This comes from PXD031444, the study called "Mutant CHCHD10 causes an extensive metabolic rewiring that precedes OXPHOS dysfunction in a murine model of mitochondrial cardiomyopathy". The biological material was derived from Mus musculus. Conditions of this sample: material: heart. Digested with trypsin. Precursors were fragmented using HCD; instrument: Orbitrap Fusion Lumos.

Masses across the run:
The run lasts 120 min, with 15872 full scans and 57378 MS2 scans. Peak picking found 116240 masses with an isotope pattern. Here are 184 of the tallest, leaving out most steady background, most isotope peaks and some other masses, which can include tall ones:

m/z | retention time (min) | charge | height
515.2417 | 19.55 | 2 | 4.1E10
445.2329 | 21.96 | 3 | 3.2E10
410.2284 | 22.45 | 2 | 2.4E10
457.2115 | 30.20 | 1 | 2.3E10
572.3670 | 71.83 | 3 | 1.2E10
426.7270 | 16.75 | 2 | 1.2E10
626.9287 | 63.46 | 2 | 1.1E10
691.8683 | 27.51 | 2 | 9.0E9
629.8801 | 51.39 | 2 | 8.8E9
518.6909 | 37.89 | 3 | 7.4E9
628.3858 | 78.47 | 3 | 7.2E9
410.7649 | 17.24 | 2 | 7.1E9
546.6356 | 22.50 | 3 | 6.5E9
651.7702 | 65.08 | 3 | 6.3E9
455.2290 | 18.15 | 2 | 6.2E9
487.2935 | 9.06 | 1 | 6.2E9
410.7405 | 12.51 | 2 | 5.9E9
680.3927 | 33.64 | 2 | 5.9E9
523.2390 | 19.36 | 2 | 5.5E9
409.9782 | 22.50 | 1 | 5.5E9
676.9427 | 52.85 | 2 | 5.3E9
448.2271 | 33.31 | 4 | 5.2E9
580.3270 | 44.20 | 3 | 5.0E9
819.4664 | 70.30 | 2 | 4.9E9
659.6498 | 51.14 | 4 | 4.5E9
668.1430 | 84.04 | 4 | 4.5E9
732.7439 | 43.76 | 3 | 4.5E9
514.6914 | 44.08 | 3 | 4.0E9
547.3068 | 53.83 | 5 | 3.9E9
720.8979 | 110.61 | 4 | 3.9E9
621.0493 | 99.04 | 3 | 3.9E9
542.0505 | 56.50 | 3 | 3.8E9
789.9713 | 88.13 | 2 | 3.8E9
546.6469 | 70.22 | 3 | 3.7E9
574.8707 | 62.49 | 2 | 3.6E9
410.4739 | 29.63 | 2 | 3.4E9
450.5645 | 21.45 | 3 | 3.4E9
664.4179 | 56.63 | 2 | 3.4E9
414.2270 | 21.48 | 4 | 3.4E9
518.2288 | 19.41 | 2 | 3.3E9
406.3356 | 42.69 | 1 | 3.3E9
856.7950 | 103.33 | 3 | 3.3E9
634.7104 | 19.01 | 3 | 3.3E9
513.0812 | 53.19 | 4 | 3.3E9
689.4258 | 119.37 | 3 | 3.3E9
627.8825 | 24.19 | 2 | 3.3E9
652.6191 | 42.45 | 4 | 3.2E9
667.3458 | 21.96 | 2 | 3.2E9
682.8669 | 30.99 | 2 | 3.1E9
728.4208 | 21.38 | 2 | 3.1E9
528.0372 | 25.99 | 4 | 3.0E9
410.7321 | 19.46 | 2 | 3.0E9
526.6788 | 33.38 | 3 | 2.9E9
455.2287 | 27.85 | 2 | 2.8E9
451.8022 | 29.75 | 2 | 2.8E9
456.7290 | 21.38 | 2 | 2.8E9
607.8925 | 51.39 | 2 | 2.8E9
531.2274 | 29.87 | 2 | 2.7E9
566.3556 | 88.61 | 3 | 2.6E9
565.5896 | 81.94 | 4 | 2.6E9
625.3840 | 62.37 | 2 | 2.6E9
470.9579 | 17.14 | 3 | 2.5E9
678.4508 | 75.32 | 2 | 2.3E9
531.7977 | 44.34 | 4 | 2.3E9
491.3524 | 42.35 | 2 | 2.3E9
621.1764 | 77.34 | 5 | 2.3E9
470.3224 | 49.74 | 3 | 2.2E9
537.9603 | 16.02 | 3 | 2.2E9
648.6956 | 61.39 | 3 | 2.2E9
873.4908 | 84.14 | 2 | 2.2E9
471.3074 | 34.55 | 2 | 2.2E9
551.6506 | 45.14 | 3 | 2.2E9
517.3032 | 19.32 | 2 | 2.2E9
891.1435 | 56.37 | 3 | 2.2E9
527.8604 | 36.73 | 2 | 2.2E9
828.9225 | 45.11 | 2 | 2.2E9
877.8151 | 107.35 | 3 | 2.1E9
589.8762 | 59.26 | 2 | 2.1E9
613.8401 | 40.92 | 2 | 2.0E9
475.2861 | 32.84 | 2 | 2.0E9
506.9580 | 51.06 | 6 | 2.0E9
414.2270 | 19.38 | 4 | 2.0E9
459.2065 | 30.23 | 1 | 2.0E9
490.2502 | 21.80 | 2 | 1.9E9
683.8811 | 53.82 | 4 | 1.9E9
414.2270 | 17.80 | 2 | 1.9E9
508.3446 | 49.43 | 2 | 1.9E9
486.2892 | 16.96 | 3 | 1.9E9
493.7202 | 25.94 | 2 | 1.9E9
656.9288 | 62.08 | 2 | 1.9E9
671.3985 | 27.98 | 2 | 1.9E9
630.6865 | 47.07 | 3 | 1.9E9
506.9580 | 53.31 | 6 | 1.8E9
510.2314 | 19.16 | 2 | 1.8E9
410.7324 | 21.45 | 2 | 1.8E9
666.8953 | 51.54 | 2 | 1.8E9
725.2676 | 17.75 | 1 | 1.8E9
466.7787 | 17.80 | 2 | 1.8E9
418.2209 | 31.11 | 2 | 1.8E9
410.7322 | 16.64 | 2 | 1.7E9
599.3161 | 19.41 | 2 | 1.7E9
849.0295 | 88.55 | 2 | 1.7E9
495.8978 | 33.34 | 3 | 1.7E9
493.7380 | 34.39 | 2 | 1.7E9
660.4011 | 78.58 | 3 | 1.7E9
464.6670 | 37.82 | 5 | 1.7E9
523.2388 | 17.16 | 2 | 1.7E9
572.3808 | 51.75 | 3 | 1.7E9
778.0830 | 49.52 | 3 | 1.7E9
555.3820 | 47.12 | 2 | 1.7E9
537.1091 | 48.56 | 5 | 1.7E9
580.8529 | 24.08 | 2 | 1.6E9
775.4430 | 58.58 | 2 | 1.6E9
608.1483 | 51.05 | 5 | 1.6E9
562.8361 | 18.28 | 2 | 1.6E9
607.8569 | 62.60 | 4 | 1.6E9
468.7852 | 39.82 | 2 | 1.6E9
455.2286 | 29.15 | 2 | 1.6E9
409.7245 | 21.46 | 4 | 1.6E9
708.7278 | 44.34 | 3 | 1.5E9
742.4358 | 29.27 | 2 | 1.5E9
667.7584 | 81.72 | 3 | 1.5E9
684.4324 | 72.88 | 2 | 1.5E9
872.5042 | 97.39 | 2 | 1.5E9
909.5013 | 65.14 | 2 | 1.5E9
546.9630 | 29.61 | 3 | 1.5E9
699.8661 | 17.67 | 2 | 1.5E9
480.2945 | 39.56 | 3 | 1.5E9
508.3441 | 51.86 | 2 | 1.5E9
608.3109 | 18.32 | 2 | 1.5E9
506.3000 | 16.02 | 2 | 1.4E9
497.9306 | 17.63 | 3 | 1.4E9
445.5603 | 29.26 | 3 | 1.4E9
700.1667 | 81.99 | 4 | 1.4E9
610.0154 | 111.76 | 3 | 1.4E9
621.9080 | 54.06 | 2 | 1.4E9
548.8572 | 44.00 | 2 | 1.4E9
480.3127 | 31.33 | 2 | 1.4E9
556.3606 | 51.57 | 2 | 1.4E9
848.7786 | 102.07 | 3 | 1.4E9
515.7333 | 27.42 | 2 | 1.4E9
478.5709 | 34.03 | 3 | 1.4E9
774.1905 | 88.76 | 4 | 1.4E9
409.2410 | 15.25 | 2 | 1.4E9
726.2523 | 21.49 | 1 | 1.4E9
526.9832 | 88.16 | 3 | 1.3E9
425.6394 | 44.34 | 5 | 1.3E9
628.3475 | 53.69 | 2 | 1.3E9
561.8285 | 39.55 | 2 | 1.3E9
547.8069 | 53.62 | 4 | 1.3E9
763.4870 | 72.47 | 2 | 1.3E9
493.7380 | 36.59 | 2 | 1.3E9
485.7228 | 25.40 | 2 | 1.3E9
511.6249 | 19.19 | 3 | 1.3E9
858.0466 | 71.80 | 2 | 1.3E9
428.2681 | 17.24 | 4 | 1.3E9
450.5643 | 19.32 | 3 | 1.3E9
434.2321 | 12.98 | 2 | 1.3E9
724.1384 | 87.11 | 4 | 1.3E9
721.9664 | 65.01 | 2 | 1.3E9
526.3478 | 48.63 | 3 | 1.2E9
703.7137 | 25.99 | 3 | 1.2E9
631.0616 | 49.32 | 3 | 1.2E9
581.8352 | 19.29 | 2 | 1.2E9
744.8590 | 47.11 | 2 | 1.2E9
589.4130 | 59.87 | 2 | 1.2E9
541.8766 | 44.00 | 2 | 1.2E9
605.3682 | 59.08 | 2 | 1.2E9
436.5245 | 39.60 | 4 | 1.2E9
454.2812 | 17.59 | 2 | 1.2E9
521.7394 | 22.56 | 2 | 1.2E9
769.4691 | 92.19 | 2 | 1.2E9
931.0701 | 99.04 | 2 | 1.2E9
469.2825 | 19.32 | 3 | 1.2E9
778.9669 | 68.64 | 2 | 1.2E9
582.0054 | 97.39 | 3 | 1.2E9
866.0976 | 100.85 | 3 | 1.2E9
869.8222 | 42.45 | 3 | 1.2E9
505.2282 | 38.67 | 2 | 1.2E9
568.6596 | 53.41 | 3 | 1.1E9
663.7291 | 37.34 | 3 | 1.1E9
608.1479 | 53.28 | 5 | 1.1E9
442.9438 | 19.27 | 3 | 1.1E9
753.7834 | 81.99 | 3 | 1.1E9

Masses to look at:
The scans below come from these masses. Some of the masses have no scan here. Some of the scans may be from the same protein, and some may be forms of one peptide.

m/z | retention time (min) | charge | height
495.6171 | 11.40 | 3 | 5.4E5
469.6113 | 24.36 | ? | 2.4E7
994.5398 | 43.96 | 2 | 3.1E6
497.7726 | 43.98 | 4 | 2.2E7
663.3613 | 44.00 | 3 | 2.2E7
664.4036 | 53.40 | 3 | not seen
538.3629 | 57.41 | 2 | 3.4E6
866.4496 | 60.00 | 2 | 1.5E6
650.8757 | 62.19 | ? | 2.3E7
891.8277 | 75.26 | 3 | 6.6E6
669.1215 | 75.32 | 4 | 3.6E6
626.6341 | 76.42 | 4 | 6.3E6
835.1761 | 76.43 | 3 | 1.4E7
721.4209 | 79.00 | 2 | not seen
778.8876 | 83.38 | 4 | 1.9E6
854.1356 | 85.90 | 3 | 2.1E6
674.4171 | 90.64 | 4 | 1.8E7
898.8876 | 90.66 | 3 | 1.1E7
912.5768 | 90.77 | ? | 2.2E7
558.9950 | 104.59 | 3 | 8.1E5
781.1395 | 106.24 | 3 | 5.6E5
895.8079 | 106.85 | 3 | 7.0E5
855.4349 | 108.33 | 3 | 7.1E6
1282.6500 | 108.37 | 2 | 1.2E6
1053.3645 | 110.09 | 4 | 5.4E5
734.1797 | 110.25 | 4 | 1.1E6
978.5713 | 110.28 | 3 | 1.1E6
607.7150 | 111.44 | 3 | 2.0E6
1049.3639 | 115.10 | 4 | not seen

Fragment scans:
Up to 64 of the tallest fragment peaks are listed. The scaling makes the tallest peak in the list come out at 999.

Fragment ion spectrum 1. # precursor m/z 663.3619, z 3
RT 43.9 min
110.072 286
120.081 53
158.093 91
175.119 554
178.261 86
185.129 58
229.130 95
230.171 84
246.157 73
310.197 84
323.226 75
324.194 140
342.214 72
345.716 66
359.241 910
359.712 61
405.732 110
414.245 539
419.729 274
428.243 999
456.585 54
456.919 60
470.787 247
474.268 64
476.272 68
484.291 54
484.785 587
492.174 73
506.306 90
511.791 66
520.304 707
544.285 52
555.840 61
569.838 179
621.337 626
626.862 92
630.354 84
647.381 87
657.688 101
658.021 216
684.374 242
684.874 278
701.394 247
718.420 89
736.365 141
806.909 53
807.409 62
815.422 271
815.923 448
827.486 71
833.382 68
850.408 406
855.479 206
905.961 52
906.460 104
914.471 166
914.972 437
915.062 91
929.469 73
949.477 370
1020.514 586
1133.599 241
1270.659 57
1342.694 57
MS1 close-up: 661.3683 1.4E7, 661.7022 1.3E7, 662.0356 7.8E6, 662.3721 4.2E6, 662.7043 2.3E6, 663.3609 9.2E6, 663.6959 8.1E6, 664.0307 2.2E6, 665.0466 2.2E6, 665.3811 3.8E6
Peak labels: y1 175.119, y2 246.157, y3 359.241, y4 474.268, y5 621.337, y6 736.365, y7 850.408, y8 949.477, y9 1020.514, y10 1133.599, y11 1270.659, b3 647.381, b3^2 324.194, b4 718.420, b4^2 359.712, b5 855.479, b5^2 428.243, b6^2 484.785, b7^2 520.304, b8^2 569.838, b9^2 626.862, b10^2 684.374, b12^2 815.422, y1-NH3 158.093, y2-NH3 229.130, y3-NH3 342.214, y7-NH3 833.382, b3-NH3 630.354, b4-NH3 701.394, b5-NH3^2 419.729, b6-NH3^2 476.272, b7-NH3^2 511.791, b12-NH3^2 806.909, a5 827.486, prec-NH3^3 657.688, internal LA 185.129, internal NDFD 492.174, Imm-H 110.072, Imm-F 120.081, prec-NH3^3 M+1 658.021, b10^2 M+1 684.874, b12-NH3^2 M+1 807.409, b12^2 M+1 815.923
Peptide matches:
1) [TMTpro]-RGEAHLAVNDFDLAR (almost certain)
From: Peptidyl-prolyl cis-trans isomerase FKBP4 (Fkbp4, P30416)

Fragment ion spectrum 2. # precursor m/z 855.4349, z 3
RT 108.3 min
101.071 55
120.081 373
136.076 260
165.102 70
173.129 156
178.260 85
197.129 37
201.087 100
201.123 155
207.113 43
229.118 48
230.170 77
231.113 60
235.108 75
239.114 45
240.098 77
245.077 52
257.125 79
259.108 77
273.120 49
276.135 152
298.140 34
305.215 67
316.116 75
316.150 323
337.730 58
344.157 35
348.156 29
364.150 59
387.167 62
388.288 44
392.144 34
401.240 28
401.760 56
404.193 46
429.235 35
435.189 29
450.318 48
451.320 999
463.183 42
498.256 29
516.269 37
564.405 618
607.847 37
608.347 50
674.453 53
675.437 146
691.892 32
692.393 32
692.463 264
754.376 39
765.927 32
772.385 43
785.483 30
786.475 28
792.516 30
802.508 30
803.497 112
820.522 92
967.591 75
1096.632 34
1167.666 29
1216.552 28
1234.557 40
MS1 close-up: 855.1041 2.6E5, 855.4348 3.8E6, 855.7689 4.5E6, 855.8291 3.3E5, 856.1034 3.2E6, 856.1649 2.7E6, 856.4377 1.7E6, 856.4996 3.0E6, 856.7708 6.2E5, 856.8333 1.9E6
Peak labels: y1 451.320, y2 564.405, y3 692.463, y4 820.522, y5 967.591, y6 1096.632, y7 1167.666, b2 201.123, b3 316.150, b4 429.235, b5 516.269, b8 772.385, b12 1234.557, y3-H2O 674.453, y3-NH3 675.437, y4-H2O 802.508, y4-NH3 803.497, b3-H2O 298.140, b5-H2O 498.256, b8-H2O 754.376, b12-H2O 1216.552, a2 173.129, a4 401.240, internal EA 201.087, internal AY-CO 207.113, internal LD 229.118, internal AY 235.108, internal DE 245.077, internal QQ 257.125, internal SGQ 273.120, internal FQ 276.135, internal DEA 316.116, internal SGQA 344.157, internal AEF 348.156, internal EAY 364.150, internal FDE 392.144, internal FQQ 404.193, internal EAYA 435.189, internal AFDE 463.183, Imm-Q 101.071, Imm-F 120.081, Imm-Y 136.076, whole tag 305.215
Peptide matches:
1) SLDLSGQAFDEAYAEFQQLK[TMTpro] (almost certain)
From: Myomesin 2 (Myom2, Q14BI5)

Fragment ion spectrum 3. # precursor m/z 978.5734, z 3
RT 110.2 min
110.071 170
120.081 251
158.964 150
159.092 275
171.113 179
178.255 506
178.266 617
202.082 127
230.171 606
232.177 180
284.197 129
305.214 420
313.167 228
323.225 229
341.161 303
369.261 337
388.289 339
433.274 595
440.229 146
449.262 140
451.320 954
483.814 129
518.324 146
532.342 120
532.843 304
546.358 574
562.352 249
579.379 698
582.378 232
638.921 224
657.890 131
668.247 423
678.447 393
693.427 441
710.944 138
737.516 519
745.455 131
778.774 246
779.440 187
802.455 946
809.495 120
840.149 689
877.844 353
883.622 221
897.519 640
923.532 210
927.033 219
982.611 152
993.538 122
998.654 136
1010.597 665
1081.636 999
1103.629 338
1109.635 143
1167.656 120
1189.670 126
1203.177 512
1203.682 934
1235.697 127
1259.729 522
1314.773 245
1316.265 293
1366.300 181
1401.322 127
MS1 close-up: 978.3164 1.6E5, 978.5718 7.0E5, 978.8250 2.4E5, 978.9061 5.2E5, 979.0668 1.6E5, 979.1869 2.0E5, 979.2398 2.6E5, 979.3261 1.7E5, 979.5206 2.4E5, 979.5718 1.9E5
Peak labels: y1 451.320, y2 883.622, y3 998.654, y6 1314.773, y6^2 657.890, y11^2 927.033, b1 433.274, b2 546.358, b3 693.427, b5 897.519, b6 1010.597, b7 1081.636, b9 1235.697, a6 982.611, internal PGW 341.161, internal PGWV 440.229, Imm-F 120.081, Imm-W 159.092, whole tag 305.214
Peptide matches:
1) [TMTpro]-QIFFGLAPGWVVNMADK[TMTpro]K[TMTpro] (almost certain)
From: Large ribosomal subunit protein uL15m (Mrpl15, Q9CPR5)

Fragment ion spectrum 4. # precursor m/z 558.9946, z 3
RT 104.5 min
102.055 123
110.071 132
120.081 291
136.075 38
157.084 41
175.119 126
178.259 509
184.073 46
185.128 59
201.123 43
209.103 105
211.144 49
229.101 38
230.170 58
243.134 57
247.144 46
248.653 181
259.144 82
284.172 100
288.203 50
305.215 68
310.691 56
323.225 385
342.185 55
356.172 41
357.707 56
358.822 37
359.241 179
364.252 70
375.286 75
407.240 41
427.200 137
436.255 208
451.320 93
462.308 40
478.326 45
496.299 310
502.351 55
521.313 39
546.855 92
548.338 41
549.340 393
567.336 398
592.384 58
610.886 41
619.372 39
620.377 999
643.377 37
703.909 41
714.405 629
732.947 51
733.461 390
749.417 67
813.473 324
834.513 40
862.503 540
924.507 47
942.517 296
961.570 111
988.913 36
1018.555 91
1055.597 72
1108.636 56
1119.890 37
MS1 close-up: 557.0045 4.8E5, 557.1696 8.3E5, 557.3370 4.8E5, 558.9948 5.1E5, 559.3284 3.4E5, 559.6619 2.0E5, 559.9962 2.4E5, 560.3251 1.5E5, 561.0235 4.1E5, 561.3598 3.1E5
Peak labels: y1 175.119, y2 288.203, y3 359.241, y4 496.299, y4^2 248.653, y5 567.336, y5^2 284.172, y6 714.405, y6^2 357.707, y7 813.473, y7^2 407.240, y8 942.517, y9 1055.597, b1 436.255, b2 549.340, b3 620.377, b4 733.461, b5 862.503, b6 961.570, b7 1108.636, y8-H2O 924.507, a3 592.384, a5 834.513, internal LA 185.128, internal AH 209.103, internal LE 243.134, internal VF 247.144, internal FAH 356.172, Imm-E 102.055, Imm-H 110.071, Imm-F 120.081, whole tag 305.215
Peptide matches:
1) [TMTpro]-MLALEVFAHALR (almost certain)
From: Heat shock 70 kDa protein 12B (Hspa12b, Q9CZJ2)

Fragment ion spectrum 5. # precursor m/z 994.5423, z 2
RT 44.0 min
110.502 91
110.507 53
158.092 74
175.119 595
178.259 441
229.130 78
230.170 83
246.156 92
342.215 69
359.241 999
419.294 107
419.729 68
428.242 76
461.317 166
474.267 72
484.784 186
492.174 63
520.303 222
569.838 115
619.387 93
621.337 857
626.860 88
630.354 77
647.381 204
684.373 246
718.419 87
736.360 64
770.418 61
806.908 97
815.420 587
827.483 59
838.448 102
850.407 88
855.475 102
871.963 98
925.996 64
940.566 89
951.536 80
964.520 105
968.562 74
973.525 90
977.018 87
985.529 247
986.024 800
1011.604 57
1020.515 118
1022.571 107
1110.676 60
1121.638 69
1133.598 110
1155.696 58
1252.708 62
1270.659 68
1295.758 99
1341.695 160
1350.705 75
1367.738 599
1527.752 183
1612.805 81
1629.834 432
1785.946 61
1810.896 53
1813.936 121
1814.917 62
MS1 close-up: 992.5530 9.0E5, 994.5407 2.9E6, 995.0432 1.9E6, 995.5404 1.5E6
Same neutral mass as scan 1, in a different charge state and at about the same time. The peaks in common include that scan's y3, y4, y5, y6, y7, y9, y10 and y11.
Peak labels: y1 175.119, y2 246.156, y3 359.241, y4 474.267, y5 621.337, y6 736.360, y7 850.407, y9 1020.515, y10 1133.598, y11 1270.659, y12 1341.695, y14 1527.752, b1 461.317, b3 647.381, b4 718.419, b5 855.475, b6 968.562, b7^2 520.303, b8^2 569.838, b9 1252.708, b9^2 626.860, b10 1367.738, b10^2 684.373, b12 1629.834, b12^2 815.420, b13^2 871.963, y1-NH3 158.092, y2-NH3 229.130, y3-NH3 342.215, b3-NH3 630.354, b5-NH3 838.448, b6-NH3 951.536, b7-NH3 1022.571, b8-NH3 1121.638, b10-NH3 1350.705, b12-NH3 1612.805, b12-NH3^2 806.908, a3 619.387, a5 827.483, a6 940.566, prec-H2O^2 985.529, prec-NH3^2 986.024, internal NDFD 492.174
Peptide matches:
1) [TMTpro]-RGEAHLAVNDFDLAR (almost certain)
From: Peptidyl-prolyl cis-trans isomerase FKBP4 (Fkbp4, P30416)

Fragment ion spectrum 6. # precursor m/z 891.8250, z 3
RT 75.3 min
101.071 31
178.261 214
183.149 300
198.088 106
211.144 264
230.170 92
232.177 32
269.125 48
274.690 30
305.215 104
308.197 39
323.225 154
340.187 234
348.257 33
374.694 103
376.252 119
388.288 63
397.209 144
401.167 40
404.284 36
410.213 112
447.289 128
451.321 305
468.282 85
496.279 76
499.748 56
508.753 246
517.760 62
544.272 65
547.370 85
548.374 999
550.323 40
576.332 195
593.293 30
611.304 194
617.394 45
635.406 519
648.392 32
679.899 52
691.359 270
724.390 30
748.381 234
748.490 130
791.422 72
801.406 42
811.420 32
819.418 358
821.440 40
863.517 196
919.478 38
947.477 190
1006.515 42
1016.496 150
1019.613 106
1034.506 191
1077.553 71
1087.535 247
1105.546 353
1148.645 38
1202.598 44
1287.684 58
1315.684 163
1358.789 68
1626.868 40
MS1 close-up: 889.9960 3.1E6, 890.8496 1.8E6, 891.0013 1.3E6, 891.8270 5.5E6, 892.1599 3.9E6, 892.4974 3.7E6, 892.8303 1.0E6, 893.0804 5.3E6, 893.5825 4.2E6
Peak labels: y1 451.321, y2 548.374, y2^2 274.690, y3 635.406, y4 748.490, y5 863.517, y7 1019.613, y8 1148.645, y10 1358.789, y10^2 679.899, b1 376.252, b2 447.289, b3 576.332, b4 691.359, b5 748.381, b6 819.418, b7 947.477, b8 1034.506, b9 1105.546, b10 1202.598, b11 1315.684, y3-H2O 617.394, b6-H2O 801.406, b8-H2O 1016.496, b9-H2O 1087.535, a1 348.257, a6 791.422, a7 919.478, a8 1006.515, a9 1077.553, a11 1287.684, internal PL-CO 183.149, internal PL 211.144, internal PLP 308.197, internal PLE 340.187, internal PLEG 397.209, internal EGVD 401.167, internal PLEGV 496.279, internal PLPLE 550.323, internal PLEGVD 611.304, Imm-Q 101.071, whole tag 305.215
Peptide matches:
1) [TMTpro]-AAEN[Deamidated]GAQSAPLPLEGVDISPK[TMTpro] (almost certain)
From: Peptidyl-prolyl cis-trans isomerase FKBP4 (Fkbp4, P30416)

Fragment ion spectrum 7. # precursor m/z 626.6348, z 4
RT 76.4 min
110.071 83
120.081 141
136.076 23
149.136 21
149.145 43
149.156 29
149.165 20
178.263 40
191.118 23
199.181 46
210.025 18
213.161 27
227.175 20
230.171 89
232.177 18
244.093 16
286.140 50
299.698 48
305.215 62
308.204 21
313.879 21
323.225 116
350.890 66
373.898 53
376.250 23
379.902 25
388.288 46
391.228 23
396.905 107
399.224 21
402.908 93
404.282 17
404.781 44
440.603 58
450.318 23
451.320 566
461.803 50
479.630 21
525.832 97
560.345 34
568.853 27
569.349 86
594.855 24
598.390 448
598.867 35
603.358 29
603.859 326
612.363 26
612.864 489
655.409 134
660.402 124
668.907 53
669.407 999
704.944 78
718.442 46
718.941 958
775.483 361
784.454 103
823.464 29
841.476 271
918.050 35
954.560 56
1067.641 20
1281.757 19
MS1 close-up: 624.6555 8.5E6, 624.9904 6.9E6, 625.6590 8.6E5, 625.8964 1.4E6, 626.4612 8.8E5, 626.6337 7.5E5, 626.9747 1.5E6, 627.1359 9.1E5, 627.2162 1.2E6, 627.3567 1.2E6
Peak labels: y1 451.320, y2 598.390, y2^2 299.698, y4 784.454, y5 841.476, y6 954.560, y7 1067.641, b1 376.250, b2^2 404.781, b3^2 461.803, b4^2 525.832, b5^2 569.349, b6^2 612.864, b7^2 669.407, b8^2 718.941, b9^2 775.483, b12^2 918.050, y5-H2O 823.464, b5-H2O^2 560.345, b6-H2O^2 603.859, b7-H2O^2 660.402, internal LI-CO 199.181, internal LV 213.161, internal LI 227.175, internal GDA 244.093, internal IGD 286.140, internal LIGD 399.224, Imm-F 120.081, whole tag 305.215
Peptide matches:
1) [TMTpro]-AK[TMTpro]NQSSLVLIGDAFK[TMTpro] (almost certain)
From: Myomesin 2 (Myom2, Q14BI5)

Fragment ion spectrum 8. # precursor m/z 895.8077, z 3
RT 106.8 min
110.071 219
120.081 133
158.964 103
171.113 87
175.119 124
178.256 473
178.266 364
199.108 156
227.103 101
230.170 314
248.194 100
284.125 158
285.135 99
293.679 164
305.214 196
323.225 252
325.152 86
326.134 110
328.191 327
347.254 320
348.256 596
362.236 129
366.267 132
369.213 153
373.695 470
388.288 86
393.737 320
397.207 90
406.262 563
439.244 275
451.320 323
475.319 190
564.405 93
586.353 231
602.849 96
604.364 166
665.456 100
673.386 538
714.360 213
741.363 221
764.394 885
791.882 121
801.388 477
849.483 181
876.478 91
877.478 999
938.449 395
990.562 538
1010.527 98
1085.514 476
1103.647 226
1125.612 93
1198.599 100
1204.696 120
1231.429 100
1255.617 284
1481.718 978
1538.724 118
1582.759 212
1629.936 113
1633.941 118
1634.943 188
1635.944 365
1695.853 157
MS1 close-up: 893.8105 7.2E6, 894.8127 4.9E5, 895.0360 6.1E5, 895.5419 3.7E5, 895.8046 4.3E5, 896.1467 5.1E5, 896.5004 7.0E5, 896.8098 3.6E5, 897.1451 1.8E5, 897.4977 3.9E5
Peak labels: y1 175.119, y6 714.360, y7 801.388, y8 938.449, y9 1085.514, y10 1198.599, y11 1255.617, y13 1481.718, y13^2 741.363, y14 1582.759, y14^2 791.882, y15 1695.853, b1 406.262, b3 604.364, b4 764.394, b5 877.478, b6 990.562, b7 1103.647, b8 1204.696, b3-H2O 586.353, a2 475.319, a5 849.483, internal GI 171.113, internal PT 199.108, internal PE 227.103, internal PEG 284.125, internal FH 285.135, internal PEGI 397.207, Imm-H 110.071, Imm-F 120.081, whole tag 305.214
Peptide matches:
1) [TMTpro]-TPTC[Carbamidomethyl]LLLTPEGIFHSFGYTAR (almost certain)
From: Heat shock 70 kDa protein 12B (Hspa12b, Q9CZJ2)

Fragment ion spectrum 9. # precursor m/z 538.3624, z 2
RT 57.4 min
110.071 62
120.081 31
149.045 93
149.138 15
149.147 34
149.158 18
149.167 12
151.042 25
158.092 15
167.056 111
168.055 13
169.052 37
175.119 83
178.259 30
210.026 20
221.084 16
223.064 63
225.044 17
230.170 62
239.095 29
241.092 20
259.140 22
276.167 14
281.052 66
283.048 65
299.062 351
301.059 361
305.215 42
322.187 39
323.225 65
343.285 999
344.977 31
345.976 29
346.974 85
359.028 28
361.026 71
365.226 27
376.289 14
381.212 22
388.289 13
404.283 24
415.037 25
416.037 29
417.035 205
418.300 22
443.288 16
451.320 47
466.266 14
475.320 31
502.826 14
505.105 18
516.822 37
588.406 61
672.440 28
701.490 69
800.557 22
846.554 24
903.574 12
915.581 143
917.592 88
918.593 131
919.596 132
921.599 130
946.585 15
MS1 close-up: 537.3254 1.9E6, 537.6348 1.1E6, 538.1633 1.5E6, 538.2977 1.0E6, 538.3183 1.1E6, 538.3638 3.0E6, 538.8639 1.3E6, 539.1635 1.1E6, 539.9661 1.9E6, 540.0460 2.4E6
Peak labels: y1 175.119, y2 276.167, y6 672.440, b1 404.283, b2 475.320, b3 588.406, b4 701.490, b5 800.557, y1-NH3 158.092, y2-NH3 259.140, a1 376.289, whole tag 305.215
Peptide matches:
1) [TMTpro]-VALLVTR (highly likely)
From: 5-oxoprolinase (Oplah, Q8K010)

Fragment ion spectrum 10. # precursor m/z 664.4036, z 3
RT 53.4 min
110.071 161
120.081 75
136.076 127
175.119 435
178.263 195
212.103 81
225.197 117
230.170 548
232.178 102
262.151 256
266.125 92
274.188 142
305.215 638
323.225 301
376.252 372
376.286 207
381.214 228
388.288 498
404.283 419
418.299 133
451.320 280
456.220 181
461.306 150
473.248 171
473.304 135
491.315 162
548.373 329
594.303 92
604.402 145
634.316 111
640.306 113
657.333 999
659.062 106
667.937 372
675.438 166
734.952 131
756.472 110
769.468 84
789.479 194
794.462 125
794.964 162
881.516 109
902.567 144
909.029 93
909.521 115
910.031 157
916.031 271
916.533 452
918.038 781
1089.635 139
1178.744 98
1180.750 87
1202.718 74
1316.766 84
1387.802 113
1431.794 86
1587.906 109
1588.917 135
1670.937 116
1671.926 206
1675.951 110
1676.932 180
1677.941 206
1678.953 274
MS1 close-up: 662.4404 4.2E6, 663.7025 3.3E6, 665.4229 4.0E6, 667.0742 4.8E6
Peak labels: y1 175.119, y2 262.151, y4 473.248, y6 657.333, y7 1089.635, y8 1202.718, y9 1316.766, y10 1387.802, y12 1587.906, y12^2 794.462, b1 404.283, b2 491.315, b3 604.402, b4 675.438, b5 789.479, b6 902.567, b7^2 667.937, y4-NH3 456.220, y6-NH3 640.306, b2-H2O 473.304, a1 376.286, whole tag 305.215, y12^2 M+1 794.964, y12 M+1 1588.917
Peptide matches:
1) [TMTpro]-VSLANLK[TMTpro]PSPNSR (almost certain)
From: Large ribosomal subunit protein uL15m (Mrpl15, Q9CPR5)

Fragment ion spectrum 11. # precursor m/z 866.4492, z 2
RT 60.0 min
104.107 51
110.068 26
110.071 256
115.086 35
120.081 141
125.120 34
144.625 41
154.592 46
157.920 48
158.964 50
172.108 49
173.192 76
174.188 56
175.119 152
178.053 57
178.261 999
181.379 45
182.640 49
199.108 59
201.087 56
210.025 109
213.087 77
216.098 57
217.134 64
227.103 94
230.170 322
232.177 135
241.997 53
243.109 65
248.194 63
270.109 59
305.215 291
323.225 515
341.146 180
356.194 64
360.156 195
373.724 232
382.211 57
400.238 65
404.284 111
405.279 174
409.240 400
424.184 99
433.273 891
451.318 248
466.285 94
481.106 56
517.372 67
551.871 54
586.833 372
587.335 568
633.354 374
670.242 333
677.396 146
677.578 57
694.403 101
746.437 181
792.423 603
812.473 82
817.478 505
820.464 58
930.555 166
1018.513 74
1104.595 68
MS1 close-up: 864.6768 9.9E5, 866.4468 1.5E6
Peak labels: none
Peptide matches: no reliable match

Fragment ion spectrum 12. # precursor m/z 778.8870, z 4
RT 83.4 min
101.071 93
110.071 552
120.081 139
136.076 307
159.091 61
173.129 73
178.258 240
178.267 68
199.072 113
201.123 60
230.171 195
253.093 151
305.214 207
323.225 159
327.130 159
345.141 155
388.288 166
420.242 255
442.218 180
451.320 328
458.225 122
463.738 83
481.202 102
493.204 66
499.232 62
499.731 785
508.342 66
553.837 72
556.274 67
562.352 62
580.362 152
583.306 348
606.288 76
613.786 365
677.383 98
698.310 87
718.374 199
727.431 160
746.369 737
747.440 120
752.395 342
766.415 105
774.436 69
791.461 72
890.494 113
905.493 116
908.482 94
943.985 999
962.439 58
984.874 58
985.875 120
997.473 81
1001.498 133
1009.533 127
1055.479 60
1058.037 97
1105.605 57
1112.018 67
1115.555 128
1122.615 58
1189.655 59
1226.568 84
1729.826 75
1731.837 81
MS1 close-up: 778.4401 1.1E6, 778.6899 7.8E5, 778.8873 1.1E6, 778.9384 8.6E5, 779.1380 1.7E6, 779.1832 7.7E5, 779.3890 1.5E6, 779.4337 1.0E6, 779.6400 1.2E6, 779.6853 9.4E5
Peak labels: y1 451.320, y2 580.362, y3 727.431, y4 890.494, y6 1189.655, y9^2 766.415, y12^2 943.985, y13^2 1001.498, y14^2 1058.037, y15^2 1115.555, b1 420.242, b2 583.306, b3 746.369, b4^2 442.218, b5^2 499.731, b6^2 556.274, b7 1226.568, b7^2 613.786, b13^2 962.439, b14^2 1055.479, b15^2 1112.018, y2-H2O 562.352, a3 718.374, internal HD 253.093, internal HDLD 481.202, internal PEEARD 698.310, Imm-H 110.071, Imm-F 120.081, Imm-Y 136.076, Imm-W 159.091, whole tag 305.214
Peptide matches:
1) [TMTpro]-DYYHDLDPEEARDWLYFEK[TMTpro] (almost certain)
From: Heat shock 70 kDa protein 12B (Hspa12b, Q9CZJ2)

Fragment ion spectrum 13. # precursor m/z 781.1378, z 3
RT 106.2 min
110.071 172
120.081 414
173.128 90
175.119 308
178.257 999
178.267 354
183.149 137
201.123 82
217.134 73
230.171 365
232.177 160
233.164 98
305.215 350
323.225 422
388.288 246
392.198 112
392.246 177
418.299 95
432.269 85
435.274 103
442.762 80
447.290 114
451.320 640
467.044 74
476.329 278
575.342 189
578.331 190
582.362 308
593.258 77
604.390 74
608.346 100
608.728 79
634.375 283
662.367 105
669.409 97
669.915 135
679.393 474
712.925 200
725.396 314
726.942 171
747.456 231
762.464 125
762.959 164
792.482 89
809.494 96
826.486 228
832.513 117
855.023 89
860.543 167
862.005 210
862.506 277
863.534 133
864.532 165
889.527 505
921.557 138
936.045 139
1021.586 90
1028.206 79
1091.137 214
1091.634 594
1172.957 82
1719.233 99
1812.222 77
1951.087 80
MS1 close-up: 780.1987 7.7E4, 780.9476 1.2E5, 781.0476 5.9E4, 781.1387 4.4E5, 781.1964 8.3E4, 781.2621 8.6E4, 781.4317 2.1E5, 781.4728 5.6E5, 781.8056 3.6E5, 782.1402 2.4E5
Peak labels: y1 175.119, y3 435.274, y5 679.393, y6 792.482, y7 889.527, b1 392.246, b3 634.375, b4 747.456, b5 860.543, b7^2 726.942, y5-NH3 662.367, internal PFF 392.198, Imm-F 120.081, whole tag 305.215
Peptide matches:
1) [TMTpro]-SLEILC[Carbamidomethyl]K[TMTpro]PIPFFLR (almost certain)
From: Large ribosomal subunit protein uL15m (Mrpl15, Q9CPR5)

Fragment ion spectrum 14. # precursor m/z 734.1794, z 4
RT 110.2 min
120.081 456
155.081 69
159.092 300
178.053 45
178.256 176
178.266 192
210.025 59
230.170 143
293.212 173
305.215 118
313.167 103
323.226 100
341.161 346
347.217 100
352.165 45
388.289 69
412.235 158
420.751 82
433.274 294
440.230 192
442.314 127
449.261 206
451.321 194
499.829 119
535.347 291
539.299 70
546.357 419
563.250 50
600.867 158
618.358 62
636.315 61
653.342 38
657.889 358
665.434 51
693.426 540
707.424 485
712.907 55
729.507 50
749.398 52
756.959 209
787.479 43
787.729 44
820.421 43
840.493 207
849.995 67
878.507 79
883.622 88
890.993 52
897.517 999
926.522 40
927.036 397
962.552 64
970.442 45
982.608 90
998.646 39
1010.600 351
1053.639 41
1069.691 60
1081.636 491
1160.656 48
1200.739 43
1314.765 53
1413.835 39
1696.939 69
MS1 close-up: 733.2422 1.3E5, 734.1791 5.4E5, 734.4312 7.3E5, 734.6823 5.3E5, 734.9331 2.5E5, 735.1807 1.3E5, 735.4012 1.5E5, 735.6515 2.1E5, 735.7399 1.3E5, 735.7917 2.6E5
Same neutral mass as scan 3, in a different charge state and at about the same time. Recurring here: scan 3's b6, b7, y1, y2, y3, y6, y6^2 and y11^2.
Peak labels: y1 451.321, y2 883.622, y2^2 442.314, y3 998.646, y3^2 499.829, y4 1069.691, y4^2 535.347, y5^2 600.867, y6 1314.765, y6^2 657.889, y7 1413.835, y7^2 707.424, y8^2 756.959, y9^2 849.995, y10^2 878.507, y11^2 927.036, y11^3 618.358, y12^2 962.552, b1 433.274, b2 546.357, b3 693.426, b4 840.493, b5 897.517, b6 1010.600, b7 1081.636, a3 665.434, a6 982.608, a7 1053.639, internal PG 155.081, internal PGW 341.161, internal FFG 352.165, internal PGWV 440.230, internal PGWVV 539.299, internal PGWVVN 653.342, Imm-F 120.081, Imm-W 159.092, whole tag 305.215
Peptide matches:
1) [TMTpro]-QIFFGLAPGWVVNMADK[TMTpro]K[TMTpro] (almost certain)
From: Large ribosomal subunit protein uL15m (Mrpl15, Q9CPR5)

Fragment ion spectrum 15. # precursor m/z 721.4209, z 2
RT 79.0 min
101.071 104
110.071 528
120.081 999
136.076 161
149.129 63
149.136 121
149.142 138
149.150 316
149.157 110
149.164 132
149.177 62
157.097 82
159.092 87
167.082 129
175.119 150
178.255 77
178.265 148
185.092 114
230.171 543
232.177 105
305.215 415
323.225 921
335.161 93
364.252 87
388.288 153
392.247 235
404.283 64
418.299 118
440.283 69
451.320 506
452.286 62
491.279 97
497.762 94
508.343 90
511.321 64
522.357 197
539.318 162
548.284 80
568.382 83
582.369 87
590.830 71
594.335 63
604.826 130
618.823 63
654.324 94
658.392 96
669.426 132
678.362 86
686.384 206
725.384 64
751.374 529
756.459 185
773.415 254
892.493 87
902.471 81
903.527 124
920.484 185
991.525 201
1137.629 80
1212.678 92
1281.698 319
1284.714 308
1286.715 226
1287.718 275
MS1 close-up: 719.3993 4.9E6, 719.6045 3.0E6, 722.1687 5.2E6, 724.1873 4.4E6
Peak labels: y1 451.320, y2 522.357, y3 669.426, y4 756.459, y5 903.527, b1 392.247, b2 539.318, b3 686.384, b4 773.415, b5 920.484, b6 991.525, b5-H2O 902.471, a1 364.252, a2 511.321, a3 658.392, a5 892.493, Imm-F 120.081, whole tag 305.215
Peptide matches:
1) [TMTpro]-SFFSFAK[TMTpro] (almost certain)
From: Synaptic vesicle membrane protein VAT-1 homolog-like (Vat1l, Q80TB8)

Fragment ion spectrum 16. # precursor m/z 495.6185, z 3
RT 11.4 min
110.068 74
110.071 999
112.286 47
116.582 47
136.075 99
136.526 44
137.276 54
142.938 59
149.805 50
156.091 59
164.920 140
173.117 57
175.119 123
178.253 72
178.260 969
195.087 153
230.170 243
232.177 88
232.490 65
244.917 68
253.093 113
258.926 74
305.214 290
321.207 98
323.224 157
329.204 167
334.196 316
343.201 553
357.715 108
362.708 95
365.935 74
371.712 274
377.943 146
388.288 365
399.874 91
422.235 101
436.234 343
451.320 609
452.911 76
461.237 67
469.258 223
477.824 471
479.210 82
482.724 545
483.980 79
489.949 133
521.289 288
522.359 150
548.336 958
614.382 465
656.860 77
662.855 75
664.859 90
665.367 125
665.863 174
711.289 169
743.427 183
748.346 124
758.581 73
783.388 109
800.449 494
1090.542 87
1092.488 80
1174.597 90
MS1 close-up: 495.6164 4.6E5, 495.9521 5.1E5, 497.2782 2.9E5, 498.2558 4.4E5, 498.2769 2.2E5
Peak labels: y1 451.320, y2 614.382, y3 743.427, y4 800.449, y5^2 469.258, b2 548.336, b3^2 343.201, b4^2 371.712, b5^2 436.234, b3-H2O^2 334.196, b4-H2O^2 362.708, internal HG 195.087, internal DH 253.093, Imm-H 110.071, Imm-Y 136.075, whole tag 305.214
Peptide matches:
1) K[TMTpro]DHGEYK[TMTpro] (about even)
2) [TMTpro]-KDHGEYK[TMTpro] (less likely)
Positional isomers that this scan does not fully resolve.
From: Myomesin 2 (Myom2, Q14BI5), if the peptide is right

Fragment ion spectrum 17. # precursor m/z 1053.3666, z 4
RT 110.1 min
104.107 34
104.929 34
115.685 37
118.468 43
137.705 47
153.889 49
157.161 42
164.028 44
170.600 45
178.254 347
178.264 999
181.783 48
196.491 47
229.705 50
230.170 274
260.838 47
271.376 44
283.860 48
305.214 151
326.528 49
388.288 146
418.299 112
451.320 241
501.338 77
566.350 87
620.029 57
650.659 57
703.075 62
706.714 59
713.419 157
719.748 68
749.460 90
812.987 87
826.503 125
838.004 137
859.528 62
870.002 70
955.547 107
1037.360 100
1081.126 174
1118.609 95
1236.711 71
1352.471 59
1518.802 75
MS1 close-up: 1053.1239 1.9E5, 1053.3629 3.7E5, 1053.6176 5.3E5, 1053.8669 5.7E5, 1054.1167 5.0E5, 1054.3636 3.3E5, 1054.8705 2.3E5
Peak labels: y1 451.320, y2 566.350, y3 713.419, y4 826.503, y5 955.547, y6 1118.609, y10 1518.802, y13^2 1081.126, y16^2 1236.711, b1 418.299, b4 749.460, b9^2 812.987, b10^2 870.002, b2-CH4SO 501.338, prec-CH4SO^4 1037.360, internal PLK[TMTpro]SE 859.528, whole tag 305.214
Peptide matches:
1) [TMTpro]-LM[Oxidation]ALSNEIK[TMTpro]NPTIPLK[TMTpro]SELAYEIFDK[TMTpro] (highly likely)
From: Myomesin 2 (Myom2, Q14BI5)

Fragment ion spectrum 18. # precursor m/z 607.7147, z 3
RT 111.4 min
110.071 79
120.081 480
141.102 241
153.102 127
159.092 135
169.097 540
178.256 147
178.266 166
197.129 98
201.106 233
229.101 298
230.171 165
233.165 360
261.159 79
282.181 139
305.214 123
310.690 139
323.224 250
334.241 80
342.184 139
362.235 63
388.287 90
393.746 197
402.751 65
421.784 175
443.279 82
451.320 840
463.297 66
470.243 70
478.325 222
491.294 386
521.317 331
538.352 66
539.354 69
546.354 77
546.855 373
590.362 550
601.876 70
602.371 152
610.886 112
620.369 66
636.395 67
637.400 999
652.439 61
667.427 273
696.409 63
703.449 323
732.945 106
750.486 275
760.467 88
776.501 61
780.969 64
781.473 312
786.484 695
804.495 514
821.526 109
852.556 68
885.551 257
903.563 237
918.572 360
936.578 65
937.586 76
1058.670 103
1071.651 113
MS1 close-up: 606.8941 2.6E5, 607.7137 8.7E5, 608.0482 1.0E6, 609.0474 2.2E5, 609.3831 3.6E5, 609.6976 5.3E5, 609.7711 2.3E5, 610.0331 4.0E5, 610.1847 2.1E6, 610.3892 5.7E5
Peak labels: y1 451.320, y2 637.400, y3 750.486, y4 821.526, y5 918.572, b1 491.294, b2 590.362, b3 703.449, b4 804.495, b5 903.563, b7 1071.651, y2-NH3 620.369, y2-NH3^2 310.690, y4-NH3^2 402.751, b4-H2O 786.484, b5-H2O 885.551, a1 463.297, a4 776.501, internal PA-CO 141.102, internal PA 169.097, internal VP 197.129, internal PAI 282.181, Imm-W 159.092, whole tag 305.214
Peptide matches:
1) [TMTpro]-WVLTVPAIWK[TMTpro] (more likely than not)
2) [TMTpro]-WVITVPAIWK[TMTpro] (less likely)
Mass alone cannot separate the I and L versions.
From: Heat shock 70 kDa protein 12B (Hspa12b, Q9CZJ2) (or a close relative)

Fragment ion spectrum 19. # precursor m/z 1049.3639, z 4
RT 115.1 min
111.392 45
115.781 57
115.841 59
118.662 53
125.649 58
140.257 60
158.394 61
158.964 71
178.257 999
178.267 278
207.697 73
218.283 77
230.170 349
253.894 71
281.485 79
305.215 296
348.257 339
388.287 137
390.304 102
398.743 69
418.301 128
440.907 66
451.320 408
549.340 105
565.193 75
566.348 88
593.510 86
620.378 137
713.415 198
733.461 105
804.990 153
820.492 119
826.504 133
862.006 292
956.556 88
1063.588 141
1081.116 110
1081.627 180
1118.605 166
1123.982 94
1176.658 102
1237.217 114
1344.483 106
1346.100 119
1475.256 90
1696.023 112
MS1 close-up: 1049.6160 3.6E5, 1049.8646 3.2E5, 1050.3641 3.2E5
Against scan 17, the neutral mass is about 16.01 Da lighter. Shared peaks include scan 17's b1, y1, y2, y3, y4, y6 and y13^2. Shifted by that mass, divided by the ion's charge: scan 17's b4 to 733.461, b9^2 to 804.990, b10^2 to 862.006.
Peak labels: y1 451.320, y2 566.348, y3 713.415, y4 826.504, y6 1118.605, y13^2 1081.116, b1 418.301, b2 549.340, b3 620.378, b4 733.461, b5 820.492, b7 1063.588, b8 1176.658, b9^2 804.990, b10^2 862.006, a1 390.304, whole tag 305.215, y13^2 M+1 1081.627
Peptide matches:
1) [TMTpro]-LMALSNEIK[TMTpro]NPTIPLK[TMTpro]SELAYEIFDK[TMTpro] (almost certain)
From: Myomesin 2 (Myom2, Q14BI5)

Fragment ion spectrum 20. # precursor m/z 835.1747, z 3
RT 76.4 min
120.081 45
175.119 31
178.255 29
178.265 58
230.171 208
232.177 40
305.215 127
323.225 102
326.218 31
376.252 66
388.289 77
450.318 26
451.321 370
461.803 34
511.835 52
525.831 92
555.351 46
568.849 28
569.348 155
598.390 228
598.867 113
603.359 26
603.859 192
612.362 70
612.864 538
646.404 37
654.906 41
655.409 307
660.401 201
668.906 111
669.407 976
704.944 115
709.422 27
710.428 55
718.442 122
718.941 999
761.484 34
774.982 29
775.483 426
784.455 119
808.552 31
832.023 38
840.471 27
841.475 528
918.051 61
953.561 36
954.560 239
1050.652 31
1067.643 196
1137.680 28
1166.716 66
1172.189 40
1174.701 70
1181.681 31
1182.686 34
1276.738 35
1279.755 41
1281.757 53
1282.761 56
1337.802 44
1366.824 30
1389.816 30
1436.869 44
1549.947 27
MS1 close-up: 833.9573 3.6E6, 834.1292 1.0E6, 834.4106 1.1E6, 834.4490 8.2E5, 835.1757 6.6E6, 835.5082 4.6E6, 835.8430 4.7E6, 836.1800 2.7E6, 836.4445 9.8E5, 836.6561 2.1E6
The same neutral mass as scan 7, at another charge and at about the same time. Shared peaks include that scan's b9^2, b12^2, y1, y2, y4, y5, y6 and y7.
Peak labels: y1 451.321, y2 598.390, y4 784.455, y5 841.475, y6 954.560, y7 1067.643, y8 1166.716, y10 1366.824, b1 376.252, b2 808.552, b3^2 461.803, b4 1050.652, b4^2 525.831, b5 1137.680, b5^2 569.348, b6^2 612.864, b7 1337.802, b7^2 669.407, b8 1436.869, b8^2 718.941, b9 1549.947, b9^2 775.483, b10^2 832.023, b12^2 918.051, b13^2 953.561, b6-H2O^2 603.859, b7-H2O^2 660.401, b8-NH3^2 710.428, Imm-F 120.081, whole tag 305.215
Peptide matches:
1) [TMTpro]-AK[TMTpro]NQSSLVLIGDAFK[TMTpro] (almost certain)
From: Myomesin 2 (Myom2, Q14BI5)

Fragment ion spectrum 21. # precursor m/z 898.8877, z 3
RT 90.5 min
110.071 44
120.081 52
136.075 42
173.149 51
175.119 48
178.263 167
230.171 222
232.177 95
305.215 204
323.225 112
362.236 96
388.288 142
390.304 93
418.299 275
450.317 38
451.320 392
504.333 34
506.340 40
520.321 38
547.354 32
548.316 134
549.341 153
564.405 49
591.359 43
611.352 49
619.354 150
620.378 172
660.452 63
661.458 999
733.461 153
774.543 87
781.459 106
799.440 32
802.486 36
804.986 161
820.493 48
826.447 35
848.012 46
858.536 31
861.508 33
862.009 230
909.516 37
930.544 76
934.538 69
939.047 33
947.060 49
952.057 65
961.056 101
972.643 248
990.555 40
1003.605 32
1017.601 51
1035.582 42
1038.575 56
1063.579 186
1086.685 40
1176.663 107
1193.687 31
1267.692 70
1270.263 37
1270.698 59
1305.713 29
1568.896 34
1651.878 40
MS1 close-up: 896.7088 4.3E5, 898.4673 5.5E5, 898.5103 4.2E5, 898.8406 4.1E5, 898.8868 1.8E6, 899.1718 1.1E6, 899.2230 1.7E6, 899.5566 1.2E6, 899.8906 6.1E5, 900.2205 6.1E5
Against scan 19, this peptide measures about 1499.79 Da lighter. The peaks in common include that scan's b3, b4, b5, b7, b8, b9^2, b10^2 and y1.
Peak labels: y1 451.320, y2 564.405, y3 661.458, y4 774.543, y6 972.643, y7 1086.685, b1 418.299, b2 549.341, b3 620.378, b4 733.461, b5 820.493, b6 934.538, b7 1063.579, b8 1176.663, b9^2 804.986, b10^2 862.009, b12^2 961.056, b13^2 1017.601, b5-H2O 802.486, b12-H2O^2 952.057, a1 390.304, a7 1035.582, internal K[TMTpro]N 547.354, whole tag 305.215
Peptide matches:
1) [TMTpro]-LMALSNEIK[TMTpro]NPTIPLK[TMTpro] (almost certain)
From: Myomesin 2 (Myom2, Q14BI5)

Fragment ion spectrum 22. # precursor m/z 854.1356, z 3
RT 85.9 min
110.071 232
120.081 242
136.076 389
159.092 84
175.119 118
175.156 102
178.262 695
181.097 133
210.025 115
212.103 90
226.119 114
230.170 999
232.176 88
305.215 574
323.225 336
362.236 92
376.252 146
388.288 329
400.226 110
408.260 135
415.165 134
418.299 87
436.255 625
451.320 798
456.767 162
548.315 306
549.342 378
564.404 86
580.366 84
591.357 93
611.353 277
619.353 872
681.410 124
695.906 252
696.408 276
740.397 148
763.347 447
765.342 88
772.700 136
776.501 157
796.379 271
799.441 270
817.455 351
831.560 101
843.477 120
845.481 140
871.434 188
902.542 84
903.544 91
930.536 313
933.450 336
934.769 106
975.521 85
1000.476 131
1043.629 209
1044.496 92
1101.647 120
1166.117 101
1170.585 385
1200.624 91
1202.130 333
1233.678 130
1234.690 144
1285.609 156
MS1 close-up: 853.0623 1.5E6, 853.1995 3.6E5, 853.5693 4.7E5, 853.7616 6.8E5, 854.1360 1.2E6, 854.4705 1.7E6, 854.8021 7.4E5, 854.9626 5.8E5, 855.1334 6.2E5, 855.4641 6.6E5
Peak labels: none
Peptide matches: unknown

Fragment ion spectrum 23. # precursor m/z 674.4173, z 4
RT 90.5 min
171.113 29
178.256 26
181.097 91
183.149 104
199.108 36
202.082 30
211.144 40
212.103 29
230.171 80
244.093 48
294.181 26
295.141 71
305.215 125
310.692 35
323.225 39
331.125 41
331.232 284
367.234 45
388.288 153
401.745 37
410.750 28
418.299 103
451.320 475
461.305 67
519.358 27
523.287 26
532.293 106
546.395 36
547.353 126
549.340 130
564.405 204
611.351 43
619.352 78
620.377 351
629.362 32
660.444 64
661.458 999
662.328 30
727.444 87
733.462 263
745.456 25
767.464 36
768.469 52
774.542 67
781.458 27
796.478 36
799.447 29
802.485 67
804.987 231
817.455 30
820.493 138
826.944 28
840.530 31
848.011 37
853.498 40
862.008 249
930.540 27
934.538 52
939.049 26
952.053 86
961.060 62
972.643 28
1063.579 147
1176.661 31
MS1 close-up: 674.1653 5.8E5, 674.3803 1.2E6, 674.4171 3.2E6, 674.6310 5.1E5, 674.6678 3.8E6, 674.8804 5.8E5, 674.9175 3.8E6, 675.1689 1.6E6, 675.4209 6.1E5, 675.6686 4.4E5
Same neutral mass as scan 21, at another charge and at about the same time. Recurring here: that scan's b9^2, b10^2, b12^2, y1, y2, y3, y4 and y6.
Peak labels: y1 451.320, y2 564.405, y3 661.458, y3^2 331.232, y4 774.542, y6 972.643, b1 418.299, b2 549.340, b3 620.377, b4 733.462, b5 820.493, b6 934.538, b7 1063.579, b8 1176.661, b9^2 804.987, b10^2 862.008, b12^2 961.060, y2-H2O 546.395, b5-H2O 802.485, b9-NH3^2 796.478, b10-NH3^2 853.498, b12-H2O^2 952.053, internal PT-CO 171.113, internal PT-H2O 181.097, internal IP-CO 183.149, internal PT 199.108, internal SN 202.082, internal IP 211.144, internal NP 212.103, internal NE 244.093, internal SNE 331.125, internal K[TMTpro]N-CO 519.358, internal K[TMTpro]N 547.353, internal K[TMTpro]NPT 745.456, whole tag 305.215
Peptide matches:
1) [TMTpro]-LMALSNEIK[TMTpro]NPTIPLK[TMTpro] (almost certain)
From: Myomesin 2 (Myom2, Q14BI5)

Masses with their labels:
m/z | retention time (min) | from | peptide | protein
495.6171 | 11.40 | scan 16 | K[TMTpro]DHGEYK[TMTpro] (uncertain) | Myom2, if the peptide is right
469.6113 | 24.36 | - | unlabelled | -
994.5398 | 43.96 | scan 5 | [TMTpro]-RGEAHLAVNDFDLAR | Fkbp4
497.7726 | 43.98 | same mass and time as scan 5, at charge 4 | [TMTpro]-RGEAHLAVNDFDLAR | Fkbp4
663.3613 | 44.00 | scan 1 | [TMTpro]-RGEAHLAVNDFDLAR | Fkbp4
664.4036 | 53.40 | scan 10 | [TMTpro]-VSLANLK[TMTpro]PSPNSR | Mrpl15
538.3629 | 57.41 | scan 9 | [TMTpro]-VALLVTR | Oplah
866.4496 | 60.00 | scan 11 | unlabelled | -
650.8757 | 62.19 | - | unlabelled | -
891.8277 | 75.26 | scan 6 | [TMTpro]-AAEN[Deamidated]GAQSAPLPLEGVDISPK[TMTpro] | Fkbp4
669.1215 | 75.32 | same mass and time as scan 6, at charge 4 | [TMTpro]-AAEN[Deamidated]GAQSAPLPLEGVDISPK[TMTpro] | Fkbp4
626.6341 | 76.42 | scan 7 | [TMTpro]-AK[TMTpro]NQSSLVLIGDAFK[TMTpro] | Myom2
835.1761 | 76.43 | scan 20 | [TMTpro]-AK[TMTpro]NQSSLVLIGDAFK[TMTpro] | Myom2
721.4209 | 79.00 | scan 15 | [TMTpro]-SFFSFAK[TMTpro] | Vat1l
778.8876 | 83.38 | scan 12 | [TMTpro]-DYYHDLDPEEARDWLYFEK[TMTpro] | Hspa12b
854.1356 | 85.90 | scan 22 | unlabelled | -
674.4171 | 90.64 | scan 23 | [TMTpro]-LMALSNEIK[TMTpro]NPTIPLK[TMTpro] | Myom2
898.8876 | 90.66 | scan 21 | [TMTpro]-LMALSNEIK[TMTpro]NPTIPLK[TMTpro] | Myom2
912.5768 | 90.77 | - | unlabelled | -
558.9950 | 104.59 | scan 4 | [TMTpro]-MLALEVFAHALR | Hspa12b
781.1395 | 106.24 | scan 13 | [TMTpro]-SLEILC[Carbamidomethyl]K[TMTpro]PIPFFLR | Mrpl15
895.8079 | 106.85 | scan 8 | [TMTpro]-TPTC[Carbamidomethyl]LLLTPEGIFHSFGYTAR | Hspa12b
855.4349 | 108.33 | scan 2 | SLDLSGQAFDEAYAEFQQLK[TMTpro] | Myom2
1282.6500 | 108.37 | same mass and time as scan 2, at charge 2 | SLDLSGQAFDEAYAEFQQLK[TMTpro] | Myom2
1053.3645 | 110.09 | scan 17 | [TMTpro]-LM[Oxidation]ALSNEIK[TMTpro]NPTIPLK[TMTpro]SELAYEIFDK[TMTpro] | Myom2
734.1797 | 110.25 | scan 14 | [TMTpro]-QIFFGLAPGWVVNMADK[TMTpro]K[TMTpro] | Mrpl15
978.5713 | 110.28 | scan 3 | [TMTpro]-QIFFGLAPGWVVNMADK[TMTpro]K[TMTpro] | Mrpl15
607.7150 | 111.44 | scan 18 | [TMTpro]-WVLTVPAIWK[TMTpro] (I or L uncertain) | Hspa12b (or a close relative)
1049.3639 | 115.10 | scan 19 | [TMTpro]-LMALSNEIK[TMTpro]NPTIPLK[TMTpro]SELAYEIFDK[TMTpro] | Myom2

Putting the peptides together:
- Scans 1, 5 and 6: 2 peptides of Peptidyl-prolyl cis-trans isomerase FKBP4 (Fkbp4, P30416). These scans cover residues 8-28 and 359-373 of its 458 residues.
- Scans 2, 7, 17, 19, 20, 21 and 23: 4 peptides of Myomesin 2 (Myom2, Q14BI5). These scans cover residues 1004-1029, 1097-1111 and 1315-1334 of its 1463 residues. Scan 16 may belong here too.
- Scans 3, 10, 13 and 14: 3 peptides of Large ribosomal subunit protein uL15m (Mrpl15, Q9CPR5). These scans cover residues 21-33, 182-195 and 263-280 of its 295 residues.
- Scans 4, 8, 12 and 18: 4 peptides of Heat shock 70 kDa protein 12B (Hspa12b, Q9CZJ2). These scans cover residues 103-142, 167-178 and 203-212 of its 685 residues. 1 of the peptides could also come from a close relative.